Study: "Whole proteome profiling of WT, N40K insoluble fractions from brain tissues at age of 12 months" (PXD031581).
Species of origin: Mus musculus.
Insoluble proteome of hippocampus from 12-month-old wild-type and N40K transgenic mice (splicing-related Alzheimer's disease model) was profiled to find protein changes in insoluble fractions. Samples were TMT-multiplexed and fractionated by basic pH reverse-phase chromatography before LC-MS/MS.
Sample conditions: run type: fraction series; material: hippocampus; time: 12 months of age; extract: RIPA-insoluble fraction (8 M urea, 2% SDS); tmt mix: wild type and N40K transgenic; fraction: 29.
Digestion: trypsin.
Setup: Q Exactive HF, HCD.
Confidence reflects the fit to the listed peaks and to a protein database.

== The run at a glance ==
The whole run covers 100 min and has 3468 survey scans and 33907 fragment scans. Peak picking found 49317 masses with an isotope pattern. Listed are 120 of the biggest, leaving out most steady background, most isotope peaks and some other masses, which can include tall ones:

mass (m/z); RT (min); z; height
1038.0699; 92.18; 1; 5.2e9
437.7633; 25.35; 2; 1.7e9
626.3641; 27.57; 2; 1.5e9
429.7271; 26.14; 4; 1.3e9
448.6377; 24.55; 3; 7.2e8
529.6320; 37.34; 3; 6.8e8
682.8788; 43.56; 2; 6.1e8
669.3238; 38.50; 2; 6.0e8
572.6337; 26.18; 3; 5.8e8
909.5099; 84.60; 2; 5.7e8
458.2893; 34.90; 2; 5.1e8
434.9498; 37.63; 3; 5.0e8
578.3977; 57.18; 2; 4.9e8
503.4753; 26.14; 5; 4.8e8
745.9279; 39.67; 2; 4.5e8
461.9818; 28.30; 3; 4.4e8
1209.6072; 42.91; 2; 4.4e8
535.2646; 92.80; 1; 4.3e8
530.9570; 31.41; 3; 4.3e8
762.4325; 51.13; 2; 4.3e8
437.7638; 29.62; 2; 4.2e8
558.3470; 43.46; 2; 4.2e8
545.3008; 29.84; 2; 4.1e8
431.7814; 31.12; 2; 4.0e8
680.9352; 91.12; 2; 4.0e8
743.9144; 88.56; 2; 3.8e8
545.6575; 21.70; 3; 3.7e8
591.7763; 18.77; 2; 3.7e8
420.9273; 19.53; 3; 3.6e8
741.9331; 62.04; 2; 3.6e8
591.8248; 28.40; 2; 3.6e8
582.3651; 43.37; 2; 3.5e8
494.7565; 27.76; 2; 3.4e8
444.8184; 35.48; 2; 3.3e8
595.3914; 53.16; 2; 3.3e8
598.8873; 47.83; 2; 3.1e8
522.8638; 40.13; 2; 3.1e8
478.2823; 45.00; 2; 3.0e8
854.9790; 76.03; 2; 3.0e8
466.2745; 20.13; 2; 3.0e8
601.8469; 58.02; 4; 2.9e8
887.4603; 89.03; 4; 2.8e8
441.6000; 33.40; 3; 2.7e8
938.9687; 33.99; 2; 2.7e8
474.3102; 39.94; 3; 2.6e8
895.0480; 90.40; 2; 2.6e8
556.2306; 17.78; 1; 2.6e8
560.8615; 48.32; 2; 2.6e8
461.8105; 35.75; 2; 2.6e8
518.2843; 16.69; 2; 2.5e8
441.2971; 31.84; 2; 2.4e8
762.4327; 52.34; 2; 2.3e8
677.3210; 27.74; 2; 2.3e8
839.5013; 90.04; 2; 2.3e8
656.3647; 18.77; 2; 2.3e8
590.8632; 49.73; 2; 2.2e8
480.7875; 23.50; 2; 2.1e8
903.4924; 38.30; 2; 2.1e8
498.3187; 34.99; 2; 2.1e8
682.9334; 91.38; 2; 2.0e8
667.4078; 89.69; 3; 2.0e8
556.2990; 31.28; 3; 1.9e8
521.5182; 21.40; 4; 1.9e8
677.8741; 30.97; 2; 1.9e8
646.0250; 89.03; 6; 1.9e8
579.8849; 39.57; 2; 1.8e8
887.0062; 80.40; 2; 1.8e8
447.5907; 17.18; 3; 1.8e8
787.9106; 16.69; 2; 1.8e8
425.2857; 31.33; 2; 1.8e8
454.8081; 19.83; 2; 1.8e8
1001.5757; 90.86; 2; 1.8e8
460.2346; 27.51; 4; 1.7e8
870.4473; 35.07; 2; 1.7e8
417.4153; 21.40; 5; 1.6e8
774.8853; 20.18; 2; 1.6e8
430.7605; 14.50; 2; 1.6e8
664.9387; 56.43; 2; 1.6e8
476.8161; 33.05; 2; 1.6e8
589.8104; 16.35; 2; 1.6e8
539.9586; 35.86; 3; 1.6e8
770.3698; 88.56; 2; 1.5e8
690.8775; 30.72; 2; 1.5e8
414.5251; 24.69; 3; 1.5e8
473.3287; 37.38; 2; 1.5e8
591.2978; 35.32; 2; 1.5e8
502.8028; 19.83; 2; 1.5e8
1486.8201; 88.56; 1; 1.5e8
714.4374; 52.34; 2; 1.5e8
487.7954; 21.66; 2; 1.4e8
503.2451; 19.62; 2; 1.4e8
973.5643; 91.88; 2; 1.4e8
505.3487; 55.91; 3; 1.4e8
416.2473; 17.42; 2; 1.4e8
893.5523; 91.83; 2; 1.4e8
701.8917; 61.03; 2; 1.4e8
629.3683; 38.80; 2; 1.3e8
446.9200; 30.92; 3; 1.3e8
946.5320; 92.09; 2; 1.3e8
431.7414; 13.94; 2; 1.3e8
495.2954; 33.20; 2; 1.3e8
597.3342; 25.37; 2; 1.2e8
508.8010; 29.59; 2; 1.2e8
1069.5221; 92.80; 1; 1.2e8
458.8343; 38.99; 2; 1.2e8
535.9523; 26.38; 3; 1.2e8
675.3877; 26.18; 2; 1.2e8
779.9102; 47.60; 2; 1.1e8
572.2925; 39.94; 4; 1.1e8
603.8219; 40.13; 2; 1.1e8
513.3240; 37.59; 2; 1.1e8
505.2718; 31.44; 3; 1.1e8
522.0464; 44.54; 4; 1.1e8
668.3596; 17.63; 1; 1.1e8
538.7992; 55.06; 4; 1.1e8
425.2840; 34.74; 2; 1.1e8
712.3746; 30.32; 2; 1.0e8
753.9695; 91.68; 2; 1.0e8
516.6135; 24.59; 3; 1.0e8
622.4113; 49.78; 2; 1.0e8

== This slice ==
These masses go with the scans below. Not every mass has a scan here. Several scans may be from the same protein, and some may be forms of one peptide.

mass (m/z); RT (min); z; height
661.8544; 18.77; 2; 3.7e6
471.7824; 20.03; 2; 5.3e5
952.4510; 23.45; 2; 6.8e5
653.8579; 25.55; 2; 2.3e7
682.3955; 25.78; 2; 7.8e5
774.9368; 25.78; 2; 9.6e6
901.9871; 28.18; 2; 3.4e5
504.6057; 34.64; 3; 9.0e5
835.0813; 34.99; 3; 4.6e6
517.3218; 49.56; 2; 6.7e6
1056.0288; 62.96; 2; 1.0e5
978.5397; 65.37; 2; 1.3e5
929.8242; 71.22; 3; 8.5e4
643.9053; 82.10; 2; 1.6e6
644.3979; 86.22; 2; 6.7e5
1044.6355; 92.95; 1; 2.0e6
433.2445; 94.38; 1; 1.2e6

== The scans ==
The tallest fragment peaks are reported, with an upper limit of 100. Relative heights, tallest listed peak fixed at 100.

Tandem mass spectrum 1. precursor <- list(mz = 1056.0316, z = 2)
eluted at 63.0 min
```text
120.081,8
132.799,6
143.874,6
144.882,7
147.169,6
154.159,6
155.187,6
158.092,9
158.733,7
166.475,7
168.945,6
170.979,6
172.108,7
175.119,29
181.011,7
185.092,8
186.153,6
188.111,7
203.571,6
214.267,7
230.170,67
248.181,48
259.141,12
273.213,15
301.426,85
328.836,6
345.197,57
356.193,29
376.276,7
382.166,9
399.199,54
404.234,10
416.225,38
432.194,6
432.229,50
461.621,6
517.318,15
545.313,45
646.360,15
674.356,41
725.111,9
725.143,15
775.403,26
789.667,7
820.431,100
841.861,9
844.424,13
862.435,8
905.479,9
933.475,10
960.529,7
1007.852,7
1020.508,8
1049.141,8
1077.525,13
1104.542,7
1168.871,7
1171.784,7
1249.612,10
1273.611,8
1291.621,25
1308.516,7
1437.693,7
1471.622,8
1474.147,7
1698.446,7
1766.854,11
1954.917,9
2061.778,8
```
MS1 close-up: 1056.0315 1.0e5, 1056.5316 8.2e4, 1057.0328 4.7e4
Call: (+229.16)-DSLETSASGVDVTGFPSGR
Confidence: 99%
Identified fragments: imm. F = 120.081, y1-NH3 = 158.092, y1 = 175.119, int PS = 185.092, tag ion = 230.170, b1 = 345.197, y4-NH3 = 399.199, a2 = 404.234, y4 = 416.225, b2 = 432.229, a3 = 517.318, b3 = 545.313, a4 = 646.360, b4 = 674.356, b5 = 775.403, y8 = 820.431, b6-H2O = 844.424, b6 = 862.435, a7 = 905.479, b7 = 933.475, b8 = 1020.508, b9 = 1077.525, y13 = 1249.612, b11-H2O = 1273.611, b11 = 1291.621, y15 = 1437.693, y18 = 1766.854

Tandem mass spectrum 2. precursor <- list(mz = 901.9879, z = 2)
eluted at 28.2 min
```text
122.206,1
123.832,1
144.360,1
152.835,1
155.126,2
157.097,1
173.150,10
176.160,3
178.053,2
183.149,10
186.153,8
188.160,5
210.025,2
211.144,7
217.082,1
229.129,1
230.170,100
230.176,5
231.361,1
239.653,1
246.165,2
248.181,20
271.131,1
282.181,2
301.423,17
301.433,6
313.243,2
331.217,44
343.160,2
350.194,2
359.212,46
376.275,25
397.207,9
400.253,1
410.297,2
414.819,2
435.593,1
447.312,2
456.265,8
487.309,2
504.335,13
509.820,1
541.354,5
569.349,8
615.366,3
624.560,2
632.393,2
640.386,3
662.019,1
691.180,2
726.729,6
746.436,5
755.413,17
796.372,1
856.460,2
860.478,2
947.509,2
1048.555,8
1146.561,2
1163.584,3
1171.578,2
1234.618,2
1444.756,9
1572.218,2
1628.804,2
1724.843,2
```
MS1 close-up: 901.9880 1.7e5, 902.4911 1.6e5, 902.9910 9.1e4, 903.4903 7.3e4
Call: (+229.16)-EPLADTSNNQQK(+229.16)
Confidence: 99%
Identified fragments: int PL-CO = 183.149, int PL = 211.144, int DT = 217.082, tag ion = 230.170, int PLA = 282.181, a1 = 331.217, b1 = 359.212, y1 = 376.275, int PLAD = 397.207, b2 = 456.265, y2-NH3 = 487.309, y2 = 504.335, a3 = 541.354, b3 = 569.349, y3-NH3 = 615.366, y3 = 632.393, b4 = 640.386, y4 = 746.436, b5 = 755.413, b6 = 856.460, y5 = 860.478, y6 = 947.509, y7 = 1048.555, y8-NH3 = 1146.561, y8 = 1163.584, b9 = 1171.578, y9 = 1234.618, y11 = 1444.756

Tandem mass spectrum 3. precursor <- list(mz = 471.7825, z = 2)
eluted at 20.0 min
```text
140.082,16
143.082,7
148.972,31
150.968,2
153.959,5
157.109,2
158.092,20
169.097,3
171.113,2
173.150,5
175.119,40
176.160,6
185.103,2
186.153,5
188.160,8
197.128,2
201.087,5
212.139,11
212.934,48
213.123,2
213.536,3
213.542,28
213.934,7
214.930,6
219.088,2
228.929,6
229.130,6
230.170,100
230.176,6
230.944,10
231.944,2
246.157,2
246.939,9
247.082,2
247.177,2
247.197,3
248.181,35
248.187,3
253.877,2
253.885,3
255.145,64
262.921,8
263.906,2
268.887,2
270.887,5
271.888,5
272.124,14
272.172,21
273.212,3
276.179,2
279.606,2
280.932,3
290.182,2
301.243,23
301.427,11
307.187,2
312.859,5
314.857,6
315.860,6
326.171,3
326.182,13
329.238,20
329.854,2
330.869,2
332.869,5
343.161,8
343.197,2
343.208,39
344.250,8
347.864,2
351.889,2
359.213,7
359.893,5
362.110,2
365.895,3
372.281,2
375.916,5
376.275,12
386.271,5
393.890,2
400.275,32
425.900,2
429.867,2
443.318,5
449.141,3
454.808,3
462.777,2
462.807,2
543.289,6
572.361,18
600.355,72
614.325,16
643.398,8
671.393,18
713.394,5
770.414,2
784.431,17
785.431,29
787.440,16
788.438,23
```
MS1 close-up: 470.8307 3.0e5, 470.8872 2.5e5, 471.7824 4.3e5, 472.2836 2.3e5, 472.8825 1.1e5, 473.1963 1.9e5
Call: (+229.16)-VAAEAPR
Confidence: 95%
Identified fragments: y1-H2O = 157.109, y1-NH3 = 158.092, y1 = 175.119, tag ion = 230.170, y2-NH3 = 255.145, int AAE = 272.124, y2 = 272.172, a1 = 301.243, y3-NH3 = 326.182, b1 = 329.238, int AAEA = 343.161, y3 = 343.208, a2 = 372.281, b2 = 400.275, a3 = 443.318, precursor-H2O 2+ = 462.777, y5 = 543.289, a4 = 572.361, b4 = 600.355, y6 = 614.325, a5 = 643.398, b5 = 671.393

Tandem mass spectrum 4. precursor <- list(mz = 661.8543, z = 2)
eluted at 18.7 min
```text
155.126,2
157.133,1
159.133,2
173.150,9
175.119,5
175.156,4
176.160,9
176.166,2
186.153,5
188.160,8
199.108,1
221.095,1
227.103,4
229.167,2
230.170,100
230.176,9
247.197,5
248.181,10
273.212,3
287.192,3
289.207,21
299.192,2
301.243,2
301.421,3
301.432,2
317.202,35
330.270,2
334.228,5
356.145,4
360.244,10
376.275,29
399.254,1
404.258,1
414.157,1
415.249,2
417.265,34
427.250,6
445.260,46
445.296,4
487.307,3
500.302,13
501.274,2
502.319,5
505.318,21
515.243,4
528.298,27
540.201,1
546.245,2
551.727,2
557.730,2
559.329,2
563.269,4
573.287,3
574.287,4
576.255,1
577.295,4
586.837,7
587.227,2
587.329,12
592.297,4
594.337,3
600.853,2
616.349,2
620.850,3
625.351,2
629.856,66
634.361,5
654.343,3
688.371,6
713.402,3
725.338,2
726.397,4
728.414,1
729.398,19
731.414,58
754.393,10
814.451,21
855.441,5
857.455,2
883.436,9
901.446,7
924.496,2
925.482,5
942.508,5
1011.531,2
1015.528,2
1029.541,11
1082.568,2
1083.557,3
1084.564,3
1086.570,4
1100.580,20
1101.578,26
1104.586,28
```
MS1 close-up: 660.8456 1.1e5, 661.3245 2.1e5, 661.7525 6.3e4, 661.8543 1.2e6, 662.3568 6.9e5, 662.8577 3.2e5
Call: (+229.16)-SQM(+15.99)PEEK(+229.16)
Confidence: 99%
Identified fragments: tag ion = 230.170, a1 = 289.207, b1 = 317.202, int PEE = 356.145, y1 = 376.275, a2 = 417.265, b2-H2O = 427.250, b2 = 445.260, y2-H2O = 487.307, y2 = 505.318, b3-CH4SO = 528.298, b3-H2O = 574.287, b3 = 592.297, y3-H2O = 616.349, b4-CH4SO = 625.351, precursor-CH4SO 2+ = 629.856, y3 = 634.361, y4-H2O = 713.402, y4 = 731.414, b5-CH4SO = 754.393, y5-CH4SO = 814.451, b6-CH4SO = 883.436, y6-CH4SO = 942.508

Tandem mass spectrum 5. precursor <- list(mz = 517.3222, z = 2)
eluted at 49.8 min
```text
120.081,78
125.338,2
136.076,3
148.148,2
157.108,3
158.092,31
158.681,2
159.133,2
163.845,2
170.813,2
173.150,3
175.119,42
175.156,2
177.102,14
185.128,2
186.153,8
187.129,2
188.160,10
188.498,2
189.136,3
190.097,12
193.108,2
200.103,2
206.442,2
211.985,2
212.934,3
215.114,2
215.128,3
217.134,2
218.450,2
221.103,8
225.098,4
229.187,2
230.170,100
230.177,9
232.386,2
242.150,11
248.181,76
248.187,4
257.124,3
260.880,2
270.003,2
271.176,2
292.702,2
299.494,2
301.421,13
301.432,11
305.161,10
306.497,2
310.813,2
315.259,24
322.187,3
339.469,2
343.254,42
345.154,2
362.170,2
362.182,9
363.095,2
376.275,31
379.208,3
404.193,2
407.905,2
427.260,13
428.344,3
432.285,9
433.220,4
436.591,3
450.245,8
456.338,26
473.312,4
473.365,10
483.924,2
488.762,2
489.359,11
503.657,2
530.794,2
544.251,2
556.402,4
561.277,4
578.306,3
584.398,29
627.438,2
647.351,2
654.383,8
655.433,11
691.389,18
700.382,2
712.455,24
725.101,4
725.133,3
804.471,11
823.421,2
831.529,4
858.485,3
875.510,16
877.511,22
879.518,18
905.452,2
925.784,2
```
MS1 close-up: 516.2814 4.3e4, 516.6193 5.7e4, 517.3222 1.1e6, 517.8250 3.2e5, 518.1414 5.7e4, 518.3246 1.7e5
Call: (+229.16)-LLQAGFR
Confidence: 99%
Identified fragments: imm. F = 120.081, y1-H2O = 157.108, y1-NH3 = 158.092, y1 = 175.119, int QA = 200.103, tag ion = 230.170, int LQ = 242.150, int QAG = 257.124, y2-NH3 = 305.161, a1 = 315.259, y2 = 322.187, b1 = 343.254, y3-NH3 = 362.182, y3 = 379.208, int QAGF = 404.193, a2 = 428.344, y4-NH3 = 433.220, y4 = 450.245, b2 = 456.338, a3 = 556.402, y5-NH3 = 561.277, y5 = 578.306, b3 = 584.398, a4 = 627.438, b4 = 655.433, y6 = 691.389, b5 = 712.455

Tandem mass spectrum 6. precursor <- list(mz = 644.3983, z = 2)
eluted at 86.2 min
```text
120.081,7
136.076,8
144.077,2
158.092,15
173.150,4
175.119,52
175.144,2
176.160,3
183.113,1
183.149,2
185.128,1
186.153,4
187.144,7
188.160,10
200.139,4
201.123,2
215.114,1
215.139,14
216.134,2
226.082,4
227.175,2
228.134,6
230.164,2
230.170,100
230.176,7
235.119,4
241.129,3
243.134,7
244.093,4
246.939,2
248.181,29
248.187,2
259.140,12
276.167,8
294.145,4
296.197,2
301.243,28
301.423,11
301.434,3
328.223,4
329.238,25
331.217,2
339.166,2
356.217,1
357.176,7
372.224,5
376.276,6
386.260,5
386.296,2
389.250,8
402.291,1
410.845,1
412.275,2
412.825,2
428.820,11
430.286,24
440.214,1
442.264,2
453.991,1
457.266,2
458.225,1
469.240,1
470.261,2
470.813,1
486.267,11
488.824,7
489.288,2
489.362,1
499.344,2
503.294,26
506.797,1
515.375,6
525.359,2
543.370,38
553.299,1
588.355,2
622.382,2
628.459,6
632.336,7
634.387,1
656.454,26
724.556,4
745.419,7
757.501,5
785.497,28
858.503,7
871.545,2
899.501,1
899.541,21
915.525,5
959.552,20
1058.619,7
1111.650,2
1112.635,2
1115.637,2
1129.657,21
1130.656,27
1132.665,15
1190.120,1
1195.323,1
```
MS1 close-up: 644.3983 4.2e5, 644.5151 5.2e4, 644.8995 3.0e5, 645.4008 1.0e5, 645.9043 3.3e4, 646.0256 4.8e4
Call: (+229.16)-VTLLENLTR
Confidence: 99%
Identified fragments: y1-NH3 = 158.092, y1 = 175.119, int TL-CO = 187.144, int NL-CO = 200.139, int TL = 215.139, int EN-H2O = 226.082, int LL = 227.175, int NL = 228.134, tag ion = 230.170, int LE = 243.134, int EN = 244.093, y2-NH3 = 259.140, y2 = 276.167, a1 = 301.243, int TLL = 328.223, b1 = 329.238, int LEN-H2O = 339.166, int LLE = 356.217, int LEN = 357.176, y3-NH3 = 372.224, y3 = 389.250, a2 = 402.291, b2-H2O = 412.275, b2 = 430.286, int TLLE = 457.266, int ENLT = 458.225, int LLEN = 470.261, y4-NH3 = 486.267, y4 = 503.294, a3 = 515.375, b3-H2O = 525.359, b3 = 543.370, a4 = 628.459, y5 = 632.336, b4 = 656.454, y6 = 745.419, a5 = 757.501, b5 = 785.497, y7 = 858.503, a6 = 871.545, b6 = 899.541, y8 = 959.552

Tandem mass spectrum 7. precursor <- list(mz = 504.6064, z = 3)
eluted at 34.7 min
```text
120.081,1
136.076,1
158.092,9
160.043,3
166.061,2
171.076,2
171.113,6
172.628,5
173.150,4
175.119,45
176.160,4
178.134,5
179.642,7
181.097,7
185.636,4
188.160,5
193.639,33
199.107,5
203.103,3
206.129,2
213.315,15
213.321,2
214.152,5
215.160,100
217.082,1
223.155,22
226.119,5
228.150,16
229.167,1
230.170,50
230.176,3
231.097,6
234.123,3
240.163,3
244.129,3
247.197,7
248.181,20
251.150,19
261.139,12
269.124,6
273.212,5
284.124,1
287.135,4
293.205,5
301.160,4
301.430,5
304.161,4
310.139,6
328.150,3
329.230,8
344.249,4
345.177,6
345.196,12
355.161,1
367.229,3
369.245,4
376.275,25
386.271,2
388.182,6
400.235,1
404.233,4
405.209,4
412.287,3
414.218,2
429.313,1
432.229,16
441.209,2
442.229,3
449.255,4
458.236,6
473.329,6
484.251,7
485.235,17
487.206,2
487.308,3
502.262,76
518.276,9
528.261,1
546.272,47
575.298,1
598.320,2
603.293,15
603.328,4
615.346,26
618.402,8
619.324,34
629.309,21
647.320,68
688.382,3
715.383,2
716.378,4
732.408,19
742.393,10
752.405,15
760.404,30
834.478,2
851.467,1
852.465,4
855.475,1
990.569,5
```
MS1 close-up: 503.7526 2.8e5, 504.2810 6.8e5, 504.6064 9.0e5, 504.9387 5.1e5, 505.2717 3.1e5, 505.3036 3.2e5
Call: (+229.16)-DSNTLHLPTER
Confidence: 99%
Identified fragments: y1-NH3 = 158.092, int PT-CO = 171.113, y1 = 175.119, int PT-H2O = 181.097, int PT = 199.107, int TE-CO = 203.103, int LH-CO = 223.155, tag ion = 230.170, int TE = 231.097, int LH = 251.150, y2-NH3 = 287.135, y2 = 304.161, int PTE-H2O = 310.139, int PTE = 328.150, b1 = 345.196, y3-NH3 = 388.182, a2 = 404.233, y3 = 405.209, b2-H2O = 414.218, b2 = 432.229, y4-H2O = 484.251, y4-NH3 = 485.235, y4 = 502.262, a3 = 518.276, b3-H2O = 528.261, b3 = 546.272, y10-H2O 2+ = 575.298, y5-NH3 = 598.320, y5 = 615.346, a4 = 619.324, b4-H2O = 629.309, b4 = 647.320, a5 = 732.408, b5-H2O = 742.393, y6 = 752.405, b5 = 760.404

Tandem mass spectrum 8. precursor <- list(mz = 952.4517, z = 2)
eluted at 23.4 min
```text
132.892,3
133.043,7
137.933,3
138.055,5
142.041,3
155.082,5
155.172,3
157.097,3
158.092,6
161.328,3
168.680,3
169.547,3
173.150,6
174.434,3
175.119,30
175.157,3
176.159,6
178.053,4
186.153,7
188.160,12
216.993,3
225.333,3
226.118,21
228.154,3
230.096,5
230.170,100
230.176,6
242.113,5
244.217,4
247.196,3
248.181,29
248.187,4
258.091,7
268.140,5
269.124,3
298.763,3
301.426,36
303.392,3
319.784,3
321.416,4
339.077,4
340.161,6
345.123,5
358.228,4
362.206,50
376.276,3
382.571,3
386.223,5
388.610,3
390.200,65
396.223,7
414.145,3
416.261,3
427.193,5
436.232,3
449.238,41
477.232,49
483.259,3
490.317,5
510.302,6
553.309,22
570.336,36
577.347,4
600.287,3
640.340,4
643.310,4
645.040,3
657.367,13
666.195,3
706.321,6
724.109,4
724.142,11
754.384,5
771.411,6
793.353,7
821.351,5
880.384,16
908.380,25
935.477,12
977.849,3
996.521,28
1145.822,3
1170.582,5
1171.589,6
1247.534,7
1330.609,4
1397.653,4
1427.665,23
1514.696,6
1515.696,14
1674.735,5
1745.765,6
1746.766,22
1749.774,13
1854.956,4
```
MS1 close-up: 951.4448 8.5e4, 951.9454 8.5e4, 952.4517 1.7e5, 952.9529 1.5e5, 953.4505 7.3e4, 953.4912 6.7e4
Call: (+229.16)-C(+57.02)SPC(+57.02)SSPQNSPGLQR
Confidence: 99%
Identified fragments: imm. C(cam) = 133.043, int PG = 155.082, y1-NH3 = 158.092, y1 = 175.119, int PQ = 226.118, int PC(+57.02)-CO = 230.096, tag ion = 230.170, int SPG = 242.113, int PC(+57.02) = 258.091, int PQN = 340.161, int SPC(+57.02) = 345.123, a1 = 362.206, b1 = 390.200, int PGLQ = 396.223, y3 = 416.261, int SPQN = 427.193, a2 = 449.238, b2 = 477.232, y5-NH3 = 553.309, y5 = 570.336, y6-NH3 = 640.340, y6 = 657.367, y7-NH3 = 754.384, y7 = 771.411, a5 = 793.353, b5 = 821.351, a6 = 880.384, b6 = 908.380, y9 = 996.521, y11 = 1170.582, y11 isotope = 1171.589, b9 = 1247.534, y12 = 1330.609, y13 = 1427.665, y14 = 1514.696

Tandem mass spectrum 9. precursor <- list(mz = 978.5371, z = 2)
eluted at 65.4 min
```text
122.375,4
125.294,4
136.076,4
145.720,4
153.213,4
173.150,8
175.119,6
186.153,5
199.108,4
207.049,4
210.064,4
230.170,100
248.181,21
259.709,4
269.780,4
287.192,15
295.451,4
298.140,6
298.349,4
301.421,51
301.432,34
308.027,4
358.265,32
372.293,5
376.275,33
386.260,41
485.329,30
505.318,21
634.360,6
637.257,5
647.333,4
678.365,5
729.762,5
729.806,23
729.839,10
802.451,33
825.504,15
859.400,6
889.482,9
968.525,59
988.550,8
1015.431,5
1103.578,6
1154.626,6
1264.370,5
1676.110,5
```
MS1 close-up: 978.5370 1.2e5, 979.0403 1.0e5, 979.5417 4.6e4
Call: no peptide assigned

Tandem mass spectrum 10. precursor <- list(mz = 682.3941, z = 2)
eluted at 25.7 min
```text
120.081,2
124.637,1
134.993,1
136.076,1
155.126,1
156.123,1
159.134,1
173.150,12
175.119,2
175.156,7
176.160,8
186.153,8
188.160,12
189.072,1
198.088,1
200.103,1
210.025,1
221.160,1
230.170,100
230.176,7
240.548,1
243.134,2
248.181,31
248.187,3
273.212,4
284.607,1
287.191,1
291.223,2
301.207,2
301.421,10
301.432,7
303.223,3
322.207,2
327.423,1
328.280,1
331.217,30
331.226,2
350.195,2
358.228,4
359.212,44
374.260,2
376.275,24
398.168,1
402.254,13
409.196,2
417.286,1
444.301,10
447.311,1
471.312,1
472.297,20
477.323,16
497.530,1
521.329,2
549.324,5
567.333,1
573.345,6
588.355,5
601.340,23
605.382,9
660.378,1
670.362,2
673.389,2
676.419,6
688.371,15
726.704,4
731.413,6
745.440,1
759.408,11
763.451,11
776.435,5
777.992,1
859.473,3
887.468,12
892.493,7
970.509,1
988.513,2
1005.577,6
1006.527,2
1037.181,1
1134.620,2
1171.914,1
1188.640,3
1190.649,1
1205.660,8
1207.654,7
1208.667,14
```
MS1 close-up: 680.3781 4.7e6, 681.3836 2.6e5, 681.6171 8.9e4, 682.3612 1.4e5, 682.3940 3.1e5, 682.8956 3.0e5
Call: (+229.16)-EIESAQTK(+229.16)
Confidence: 99%
Identified fragments: int AQ = 200.103, tag ion = 230.170, int IE = 243.134, a1 = 331.217, b1 = 359.212, y1 = 376.275, a2 = 444.301, b2 = 472.297, y2 = 477.323, a3 = 573.345, y3-NH3 = 588.355, b3 = 601.340, y3 = 605.382, a4 = 660.378, b4-H2O = 670.362, precursor-H2O 2+ = 673.389, y4 = 676.419, b4 = 688.371, a5 = 731.413, y5-H2O = 745.440, b5 = 759.408, y5 = 763.451, a6 = 859.473, b6 = 887.468, y6 = 892.493, b7-H2O = 970.509, b7 = 988.513, y7 = 1005.577

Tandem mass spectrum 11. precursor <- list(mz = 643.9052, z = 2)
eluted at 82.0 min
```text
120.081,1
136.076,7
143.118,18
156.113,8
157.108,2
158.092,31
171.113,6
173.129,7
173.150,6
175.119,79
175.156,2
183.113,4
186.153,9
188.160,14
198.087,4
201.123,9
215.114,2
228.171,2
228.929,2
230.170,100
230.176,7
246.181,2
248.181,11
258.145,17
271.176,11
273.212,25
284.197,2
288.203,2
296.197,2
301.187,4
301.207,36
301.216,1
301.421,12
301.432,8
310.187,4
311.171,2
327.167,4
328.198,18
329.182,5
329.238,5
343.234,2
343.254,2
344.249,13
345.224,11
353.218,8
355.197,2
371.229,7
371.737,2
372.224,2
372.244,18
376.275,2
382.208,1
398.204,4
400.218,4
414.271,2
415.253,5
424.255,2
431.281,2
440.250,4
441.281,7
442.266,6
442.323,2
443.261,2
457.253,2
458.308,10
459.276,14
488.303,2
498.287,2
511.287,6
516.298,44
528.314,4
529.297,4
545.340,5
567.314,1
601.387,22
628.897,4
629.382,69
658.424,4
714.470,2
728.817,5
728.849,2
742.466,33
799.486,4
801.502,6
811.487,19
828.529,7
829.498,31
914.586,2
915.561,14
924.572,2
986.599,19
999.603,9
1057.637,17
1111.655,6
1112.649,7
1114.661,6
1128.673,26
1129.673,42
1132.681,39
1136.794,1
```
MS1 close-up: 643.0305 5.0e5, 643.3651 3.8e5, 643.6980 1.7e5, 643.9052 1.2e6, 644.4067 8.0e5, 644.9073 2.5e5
Call: (+229.16)-AASGLLSIGLR
Confidence: 99%
Identified fragments: int GL-CO = 143.118, y1-H2O = 157.108, y1-NH3 = 158.092, int GL = 171.113, int LS-CO = 173.129, y1 = 175.119, int LS-H2O = 183.113, int LS = 201.123, tag ion = 230.170, int SGL = 258.145, y2-NH3 = 271.176, a1 = 273.212, int GLL = 284.197, y2 = 288.203, b1 = 301.207, y3-NH3 = 328.198, int ASGL = 329.182, a2 = 344.249, y3 = 345.224, int SGLL = 371.229, b2 = 372.244, a3 = 431.281, y4-NH3 = 441.281, y4 = 458.308, b3 = 459.276, a4 = 488.303, b4-H2O = 498.287, b4 = 516.298, y5-NH3 = 528.314, y5 = 545.340, a5 = 601.387, b5 = 629.382, y6 = 658.424, a6 = 714.470, b6 = 742.466, a7 = 801.502, b7-H2O = 811.487, y8 = 828.529, b7 = 829.498, y9 = 915.561, b8-H2O = 924.572, y10 = 986.599, b9 = 999.603

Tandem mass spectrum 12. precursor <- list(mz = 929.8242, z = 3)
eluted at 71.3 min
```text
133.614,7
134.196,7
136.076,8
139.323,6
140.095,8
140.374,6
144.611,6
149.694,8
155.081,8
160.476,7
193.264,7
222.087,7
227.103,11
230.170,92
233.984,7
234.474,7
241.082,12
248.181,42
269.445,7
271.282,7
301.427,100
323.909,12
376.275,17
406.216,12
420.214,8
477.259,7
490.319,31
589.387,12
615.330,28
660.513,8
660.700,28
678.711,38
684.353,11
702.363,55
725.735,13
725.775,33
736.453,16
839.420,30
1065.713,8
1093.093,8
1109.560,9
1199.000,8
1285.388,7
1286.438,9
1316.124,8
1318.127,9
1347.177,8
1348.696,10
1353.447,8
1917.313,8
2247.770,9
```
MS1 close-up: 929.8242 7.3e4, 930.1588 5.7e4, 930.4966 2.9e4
Call: (+229.16)-EQQSHLSSIVTPEEQEFVNK(+229.16)
Confidence: 90%
Identified fragments: tag ion = 230.170, y1 = 376.275, b5 2+ = 420.214, y2 = 490.319, y3 = 589.387, b3 = 615.330, b4-H2O = 684.353, b4 = 702.363, y4 = 736.453, b5 = 839.420, y9 = 1348.696

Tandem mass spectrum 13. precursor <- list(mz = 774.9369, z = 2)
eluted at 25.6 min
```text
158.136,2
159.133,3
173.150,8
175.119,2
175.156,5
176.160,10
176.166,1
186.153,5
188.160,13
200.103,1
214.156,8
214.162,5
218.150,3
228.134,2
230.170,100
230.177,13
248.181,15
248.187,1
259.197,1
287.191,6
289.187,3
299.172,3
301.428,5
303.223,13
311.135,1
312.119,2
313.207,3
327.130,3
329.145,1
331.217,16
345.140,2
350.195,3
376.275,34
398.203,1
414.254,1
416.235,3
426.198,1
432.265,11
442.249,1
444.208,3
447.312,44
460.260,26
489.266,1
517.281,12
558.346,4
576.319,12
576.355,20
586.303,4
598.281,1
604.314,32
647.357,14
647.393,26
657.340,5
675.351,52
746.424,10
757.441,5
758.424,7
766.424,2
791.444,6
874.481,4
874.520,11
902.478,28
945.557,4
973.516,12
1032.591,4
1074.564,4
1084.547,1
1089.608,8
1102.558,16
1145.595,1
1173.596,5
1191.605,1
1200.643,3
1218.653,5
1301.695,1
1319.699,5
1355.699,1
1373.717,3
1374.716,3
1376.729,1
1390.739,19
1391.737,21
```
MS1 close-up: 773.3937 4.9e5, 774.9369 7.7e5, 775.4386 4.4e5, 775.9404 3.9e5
Call: (+229.16)-TEGSAVQAEAK(+229.16)
Confidence: 99%
Identified fragments: int QA = 200.103, int VQ = 228.134, tag ion = 230.170, int AVQ = 299.172, a1 = 303.223, int QAE-H2O = 311.135, int QAE = 329.145, b1 = 331.217, int EGSA = 345.140, y1 = 376.275, a2 = 432.265, b2-H2O = 442.249, y2 = 447.312, b2 = 460.260, b3 = 517.281, y3-H2O = 558.346, a4 = 576.319, y3 = 576.355, b4-H2O = 586.303, b4 = 604.314, a5 = 647.357, y4 = 647.393, b5-H2O = 657.340, b5 = 675.351, y5-H2O = 757.441, y5-NH3 = 758.424, precursor-NH3 2+ = 766.424, a7 = 874.481, y6 = 874.520, b7 = 902.478, y7 = 945.557, b8 = 973.516, y8 = 1032.591, a9 = 1074.564, b9-H2O = 1084.547, y9 = 1089.608, b9 = 1102.558, a10 = 1145.595, b10 = 1173.596, y10-H2O = 1200.643, y10 = 1218.653

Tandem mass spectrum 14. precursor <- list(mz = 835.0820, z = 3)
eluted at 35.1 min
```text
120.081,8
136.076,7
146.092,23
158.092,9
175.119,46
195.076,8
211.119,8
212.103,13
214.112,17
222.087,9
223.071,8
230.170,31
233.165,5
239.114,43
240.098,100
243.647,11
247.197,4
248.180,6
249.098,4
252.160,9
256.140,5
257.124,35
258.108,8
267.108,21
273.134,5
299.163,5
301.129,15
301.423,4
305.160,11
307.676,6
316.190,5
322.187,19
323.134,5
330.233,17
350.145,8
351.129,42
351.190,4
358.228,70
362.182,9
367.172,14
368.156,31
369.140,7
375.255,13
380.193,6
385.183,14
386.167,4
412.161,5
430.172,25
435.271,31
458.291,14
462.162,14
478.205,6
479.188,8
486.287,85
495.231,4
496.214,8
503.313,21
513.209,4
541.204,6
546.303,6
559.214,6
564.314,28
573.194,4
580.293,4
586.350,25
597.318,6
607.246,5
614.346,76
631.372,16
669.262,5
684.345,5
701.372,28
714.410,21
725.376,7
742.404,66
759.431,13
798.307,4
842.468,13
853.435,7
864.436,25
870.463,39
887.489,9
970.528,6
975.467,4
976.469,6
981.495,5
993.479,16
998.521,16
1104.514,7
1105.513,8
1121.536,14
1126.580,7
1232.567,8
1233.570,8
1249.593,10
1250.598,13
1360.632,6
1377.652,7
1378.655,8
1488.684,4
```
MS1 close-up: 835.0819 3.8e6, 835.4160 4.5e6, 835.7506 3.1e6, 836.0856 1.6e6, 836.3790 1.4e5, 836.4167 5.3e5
Call: (+229.16)-QQQQQQQQQQEYHELFR
Confidence: 99%
Identified fragments: imm. F = 120.081, imm. Y = 136.076, y1-NH3 = 158.092, y1 = 175.119, tag ion = 230.170, int HE-CO = 239.114, int QE-H2O = 240.098, int HE-H2O = 249.098, int QQ = 257.124, int QE = 258.108, int HE = 267.108, int YH-CO = 273.134, int YH = 301.129, y2-NH3 = 305.160, y2 = 322.187, a1 = 330.233, y5 2+ = 351.190, b1 = 358.228, int HEL-H2O = 362.182, int QQE-H2O = 368.156, int HEL = 380.193, int QQQ = 385.183, int QQE = 386.167, int EYH-H2O = 412.161, int EYH = 430.172, y3 = 435.271, a2 = 458.291, b2 = 486.287, y4-H2O = 546.303, int EYHE = 559.214, y4 = 564.314, a3 = 586.350, b3-NH3 = 597.318, b3 = 614.346, y5-NH3 = 684.345, y5 = 701.372, a4 = 714.410, b4-NH3 = 725.376, b4 = 742.404, a5 = 842.468, b5-NH3 = 853.435, y6 = 864.436, b5 = 870.463, a6 = 970.528, y7-H2O = 975.467, b6-NH3 = 981.495, y7 = 993.479, b6 = 998.521, y8-NH3 = 1104.514, y8-NH3 isotope = 1105.513, y8 = 1121.536, b7 = 1126.580, y9-NH3 = 1232.567, y9-NH3 isotope = 1233.570, y9 = 1249.593, y9 isotope = 1250.598, y10-NH3 = 1360.632, y10 = 1377.652, y10 isotope = 1378.655, y11-NH3 = 1488.684

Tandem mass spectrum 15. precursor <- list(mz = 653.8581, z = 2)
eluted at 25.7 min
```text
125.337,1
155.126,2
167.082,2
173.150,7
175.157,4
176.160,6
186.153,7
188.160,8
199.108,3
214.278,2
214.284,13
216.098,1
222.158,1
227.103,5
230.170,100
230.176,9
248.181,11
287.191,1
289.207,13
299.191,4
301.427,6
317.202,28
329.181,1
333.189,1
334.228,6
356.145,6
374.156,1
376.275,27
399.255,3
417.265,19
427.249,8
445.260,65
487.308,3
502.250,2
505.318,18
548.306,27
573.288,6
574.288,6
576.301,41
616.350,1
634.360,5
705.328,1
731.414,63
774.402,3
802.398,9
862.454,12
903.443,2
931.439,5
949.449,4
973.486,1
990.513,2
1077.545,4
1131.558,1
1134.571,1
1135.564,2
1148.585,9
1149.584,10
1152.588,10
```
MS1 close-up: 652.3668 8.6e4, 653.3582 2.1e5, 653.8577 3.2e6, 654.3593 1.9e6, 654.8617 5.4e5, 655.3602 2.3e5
Compared with scan 4, this peptide measures about 15.99 Da lighter. The peaks in common include scan 4's b1, b2, y1, y2, y3 and y4. Shifted by that mass: that scan's b3 to 576.301.
Call: (+229.16)-SQMPEEK(+229.16)
Confidence: 99%
Identified fragments: int PE-CO = 199.108, int PE = 227.103, tag ion = 230.170, a1 = 289.207, b1 = 317.202, int PEE = 356.145, y1 = 376.275, a2 = 417.265, b2-H2O = 427.249, b2 = 445.260, y2-H2O = 487.308, y2 = 505.318, a3 = 548.306, b3 = 576.301, y3-H2O = 616.350, y3 = 634.360, y4 = 731.414, a5 = 774.402, b5 = 802.398, y5 = 862.454, a6 = 903.443, b6 = 931.439, y6-NH3 = 973.486, y6 = 990.513

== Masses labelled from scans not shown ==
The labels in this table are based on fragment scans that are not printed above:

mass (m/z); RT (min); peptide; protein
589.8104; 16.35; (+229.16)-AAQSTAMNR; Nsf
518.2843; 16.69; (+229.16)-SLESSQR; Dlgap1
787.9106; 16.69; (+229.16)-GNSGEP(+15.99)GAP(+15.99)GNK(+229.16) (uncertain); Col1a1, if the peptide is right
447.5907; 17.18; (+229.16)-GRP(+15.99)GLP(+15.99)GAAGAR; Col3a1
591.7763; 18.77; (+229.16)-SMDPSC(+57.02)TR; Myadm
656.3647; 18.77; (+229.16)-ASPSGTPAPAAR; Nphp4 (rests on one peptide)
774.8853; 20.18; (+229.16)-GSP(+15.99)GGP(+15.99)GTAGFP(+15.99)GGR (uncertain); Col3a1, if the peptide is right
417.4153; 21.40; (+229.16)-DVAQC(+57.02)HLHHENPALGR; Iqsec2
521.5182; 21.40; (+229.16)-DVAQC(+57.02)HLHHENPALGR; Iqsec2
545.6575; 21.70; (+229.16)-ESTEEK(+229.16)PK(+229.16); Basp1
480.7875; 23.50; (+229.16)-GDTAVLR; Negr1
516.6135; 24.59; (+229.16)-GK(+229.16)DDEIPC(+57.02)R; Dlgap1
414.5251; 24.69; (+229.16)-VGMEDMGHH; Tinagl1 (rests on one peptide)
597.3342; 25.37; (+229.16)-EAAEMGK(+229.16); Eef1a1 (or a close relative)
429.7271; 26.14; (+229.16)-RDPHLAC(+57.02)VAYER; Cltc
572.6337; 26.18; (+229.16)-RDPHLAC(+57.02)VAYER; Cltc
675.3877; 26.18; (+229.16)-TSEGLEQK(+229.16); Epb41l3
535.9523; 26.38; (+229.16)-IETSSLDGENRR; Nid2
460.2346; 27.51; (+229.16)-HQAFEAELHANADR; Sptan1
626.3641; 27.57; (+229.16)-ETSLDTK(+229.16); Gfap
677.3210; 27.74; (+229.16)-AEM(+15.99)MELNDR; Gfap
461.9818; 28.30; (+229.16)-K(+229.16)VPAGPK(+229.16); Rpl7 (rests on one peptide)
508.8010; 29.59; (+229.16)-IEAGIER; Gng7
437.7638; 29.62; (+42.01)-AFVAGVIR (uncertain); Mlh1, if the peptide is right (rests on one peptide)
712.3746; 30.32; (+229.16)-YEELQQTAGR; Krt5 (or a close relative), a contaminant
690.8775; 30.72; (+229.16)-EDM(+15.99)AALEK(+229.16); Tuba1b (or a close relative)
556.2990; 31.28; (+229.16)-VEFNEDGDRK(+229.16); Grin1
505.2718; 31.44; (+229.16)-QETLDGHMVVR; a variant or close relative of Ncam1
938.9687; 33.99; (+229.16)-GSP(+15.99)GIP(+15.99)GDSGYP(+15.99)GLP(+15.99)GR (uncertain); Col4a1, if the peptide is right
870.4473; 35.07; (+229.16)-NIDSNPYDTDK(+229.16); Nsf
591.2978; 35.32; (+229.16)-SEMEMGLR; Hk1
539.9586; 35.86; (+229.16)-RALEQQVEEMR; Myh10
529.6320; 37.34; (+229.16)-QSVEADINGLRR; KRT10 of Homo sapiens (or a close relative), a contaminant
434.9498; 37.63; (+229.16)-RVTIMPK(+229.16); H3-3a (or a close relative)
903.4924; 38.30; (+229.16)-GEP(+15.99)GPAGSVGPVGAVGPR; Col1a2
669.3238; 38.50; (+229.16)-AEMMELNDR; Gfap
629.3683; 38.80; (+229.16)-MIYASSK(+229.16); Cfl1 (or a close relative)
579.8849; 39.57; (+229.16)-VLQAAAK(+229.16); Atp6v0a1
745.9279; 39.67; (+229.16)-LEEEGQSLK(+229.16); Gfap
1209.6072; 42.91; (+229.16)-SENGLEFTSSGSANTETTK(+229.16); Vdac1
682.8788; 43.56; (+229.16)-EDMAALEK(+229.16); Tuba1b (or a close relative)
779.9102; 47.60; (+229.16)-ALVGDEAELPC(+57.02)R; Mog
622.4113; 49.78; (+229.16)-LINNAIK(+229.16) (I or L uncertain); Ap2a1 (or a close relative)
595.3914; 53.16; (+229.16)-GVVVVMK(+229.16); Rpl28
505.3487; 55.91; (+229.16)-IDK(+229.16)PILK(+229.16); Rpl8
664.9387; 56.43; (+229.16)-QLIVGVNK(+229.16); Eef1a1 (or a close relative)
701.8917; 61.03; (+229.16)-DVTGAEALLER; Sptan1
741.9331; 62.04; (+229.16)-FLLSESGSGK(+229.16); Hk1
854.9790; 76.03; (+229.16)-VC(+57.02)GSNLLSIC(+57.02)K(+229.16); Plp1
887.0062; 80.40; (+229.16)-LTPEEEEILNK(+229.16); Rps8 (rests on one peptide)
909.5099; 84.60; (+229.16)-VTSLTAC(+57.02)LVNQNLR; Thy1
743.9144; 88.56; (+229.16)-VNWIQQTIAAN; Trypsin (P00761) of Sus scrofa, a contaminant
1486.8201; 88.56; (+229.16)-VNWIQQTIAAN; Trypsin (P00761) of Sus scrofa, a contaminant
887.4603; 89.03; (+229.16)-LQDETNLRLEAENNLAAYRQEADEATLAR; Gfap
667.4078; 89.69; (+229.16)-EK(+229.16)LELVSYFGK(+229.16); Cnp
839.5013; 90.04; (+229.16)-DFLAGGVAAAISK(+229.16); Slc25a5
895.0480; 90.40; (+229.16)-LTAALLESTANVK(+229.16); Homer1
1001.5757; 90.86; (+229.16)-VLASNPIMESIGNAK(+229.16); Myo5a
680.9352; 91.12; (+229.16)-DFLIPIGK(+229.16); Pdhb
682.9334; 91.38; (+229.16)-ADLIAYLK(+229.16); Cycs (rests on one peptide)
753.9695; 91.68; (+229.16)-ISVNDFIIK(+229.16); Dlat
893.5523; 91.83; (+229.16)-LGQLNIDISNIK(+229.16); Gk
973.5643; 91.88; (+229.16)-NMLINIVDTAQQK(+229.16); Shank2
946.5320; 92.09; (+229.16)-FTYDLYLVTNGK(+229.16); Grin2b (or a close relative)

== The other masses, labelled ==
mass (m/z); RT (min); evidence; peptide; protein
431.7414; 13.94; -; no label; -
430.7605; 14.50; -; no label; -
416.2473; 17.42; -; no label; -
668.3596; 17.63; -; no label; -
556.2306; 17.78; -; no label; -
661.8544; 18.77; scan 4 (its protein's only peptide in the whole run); (+229.16)-SQM(+15.99)PEEK(+229.16); Atp2b2 (rests on one peptide)
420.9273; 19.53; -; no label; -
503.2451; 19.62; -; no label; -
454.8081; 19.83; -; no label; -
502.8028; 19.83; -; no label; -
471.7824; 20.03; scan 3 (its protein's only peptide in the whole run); (+229.16)-VAAEAPR; Dennd11 (rests on one peptide)
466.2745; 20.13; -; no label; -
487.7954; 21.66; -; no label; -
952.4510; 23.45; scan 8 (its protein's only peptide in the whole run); (+229.16)-C(+57.02)SPC(+57.02)SSPQNSPGLQR; Hecw1 (rests on one peptide)
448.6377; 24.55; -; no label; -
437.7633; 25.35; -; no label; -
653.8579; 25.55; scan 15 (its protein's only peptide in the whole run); (+229.16)-SQMPEEK(+229.16); Atp2b2 (rests on one peptide)
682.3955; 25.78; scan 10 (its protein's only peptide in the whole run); (+229.16)-EIESAQTK(+229.16); Cntln (rests on one peptide)
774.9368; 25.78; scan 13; (+229.16)-TEGSAVQAEAK(+229.16); Agap2
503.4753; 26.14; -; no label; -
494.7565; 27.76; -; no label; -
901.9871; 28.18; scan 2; (+229.16)-EPLADTSNNQQK(+229.16); Ylpm1
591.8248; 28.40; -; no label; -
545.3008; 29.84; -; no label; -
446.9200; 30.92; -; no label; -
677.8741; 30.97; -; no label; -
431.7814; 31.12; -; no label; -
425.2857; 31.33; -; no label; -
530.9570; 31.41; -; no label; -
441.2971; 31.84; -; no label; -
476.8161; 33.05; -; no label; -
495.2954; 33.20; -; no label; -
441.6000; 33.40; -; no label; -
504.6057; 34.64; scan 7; (+229.16)-DSNTLHLPTER; Sik3
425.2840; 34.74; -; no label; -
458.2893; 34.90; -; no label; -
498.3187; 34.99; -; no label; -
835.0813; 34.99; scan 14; (+229.16)-QQQQQQQQQQEYHELFR; Sik3
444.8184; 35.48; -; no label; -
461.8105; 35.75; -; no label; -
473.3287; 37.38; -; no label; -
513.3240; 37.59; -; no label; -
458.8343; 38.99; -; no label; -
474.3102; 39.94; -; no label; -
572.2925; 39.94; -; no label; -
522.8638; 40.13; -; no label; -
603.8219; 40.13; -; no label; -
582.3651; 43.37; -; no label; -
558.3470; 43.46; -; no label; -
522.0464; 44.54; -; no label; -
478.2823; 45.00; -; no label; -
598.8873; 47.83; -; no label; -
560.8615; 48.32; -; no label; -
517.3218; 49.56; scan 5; (+229.16)-LLQAGFR; Dnpep
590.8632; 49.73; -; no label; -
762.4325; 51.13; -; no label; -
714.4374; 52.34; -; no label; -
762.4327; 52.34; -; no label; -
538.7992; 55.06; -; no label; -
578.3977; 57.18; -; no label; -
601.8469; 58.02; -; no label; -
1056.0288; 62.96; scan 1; (+229.16)-DSLETSASGVDVTGFPSGR; Acan
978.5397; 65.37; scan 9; no label; -
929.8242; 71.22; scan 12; (+229.16)-EQQSHLSSIVTPEEQEFVNK(+229.16); Acan
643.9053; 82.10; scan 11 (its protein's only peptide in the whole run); (+229.16)-AASGLLSIGLR; Acsf2 (rests on one peptide)
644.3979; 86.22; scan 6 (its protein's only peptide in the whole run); (+229.16)-VTLLENLTR; Cul9 (or a close relative) (rests on one peptide)
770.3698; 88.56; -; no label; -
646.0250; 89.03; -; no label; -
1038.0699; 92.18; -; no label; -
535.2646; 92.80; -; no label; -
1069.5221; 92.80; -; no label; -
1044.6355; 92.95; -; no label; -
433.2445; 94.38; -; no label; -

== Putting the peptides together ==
- Scans 1 and 12: 2 peptides of Aggrecan core protein (Acan, Q61282). These scans cover residues 1153-1171 and 1952-1971 of its 2132 residues.
- Scans 7 and 14: 2 peptides of Serine/threonine-protein kinase SIK3 (Sik3, Q6P4S6). These scans cover residues 656-666 and 1052-1068 of its 1369 residues.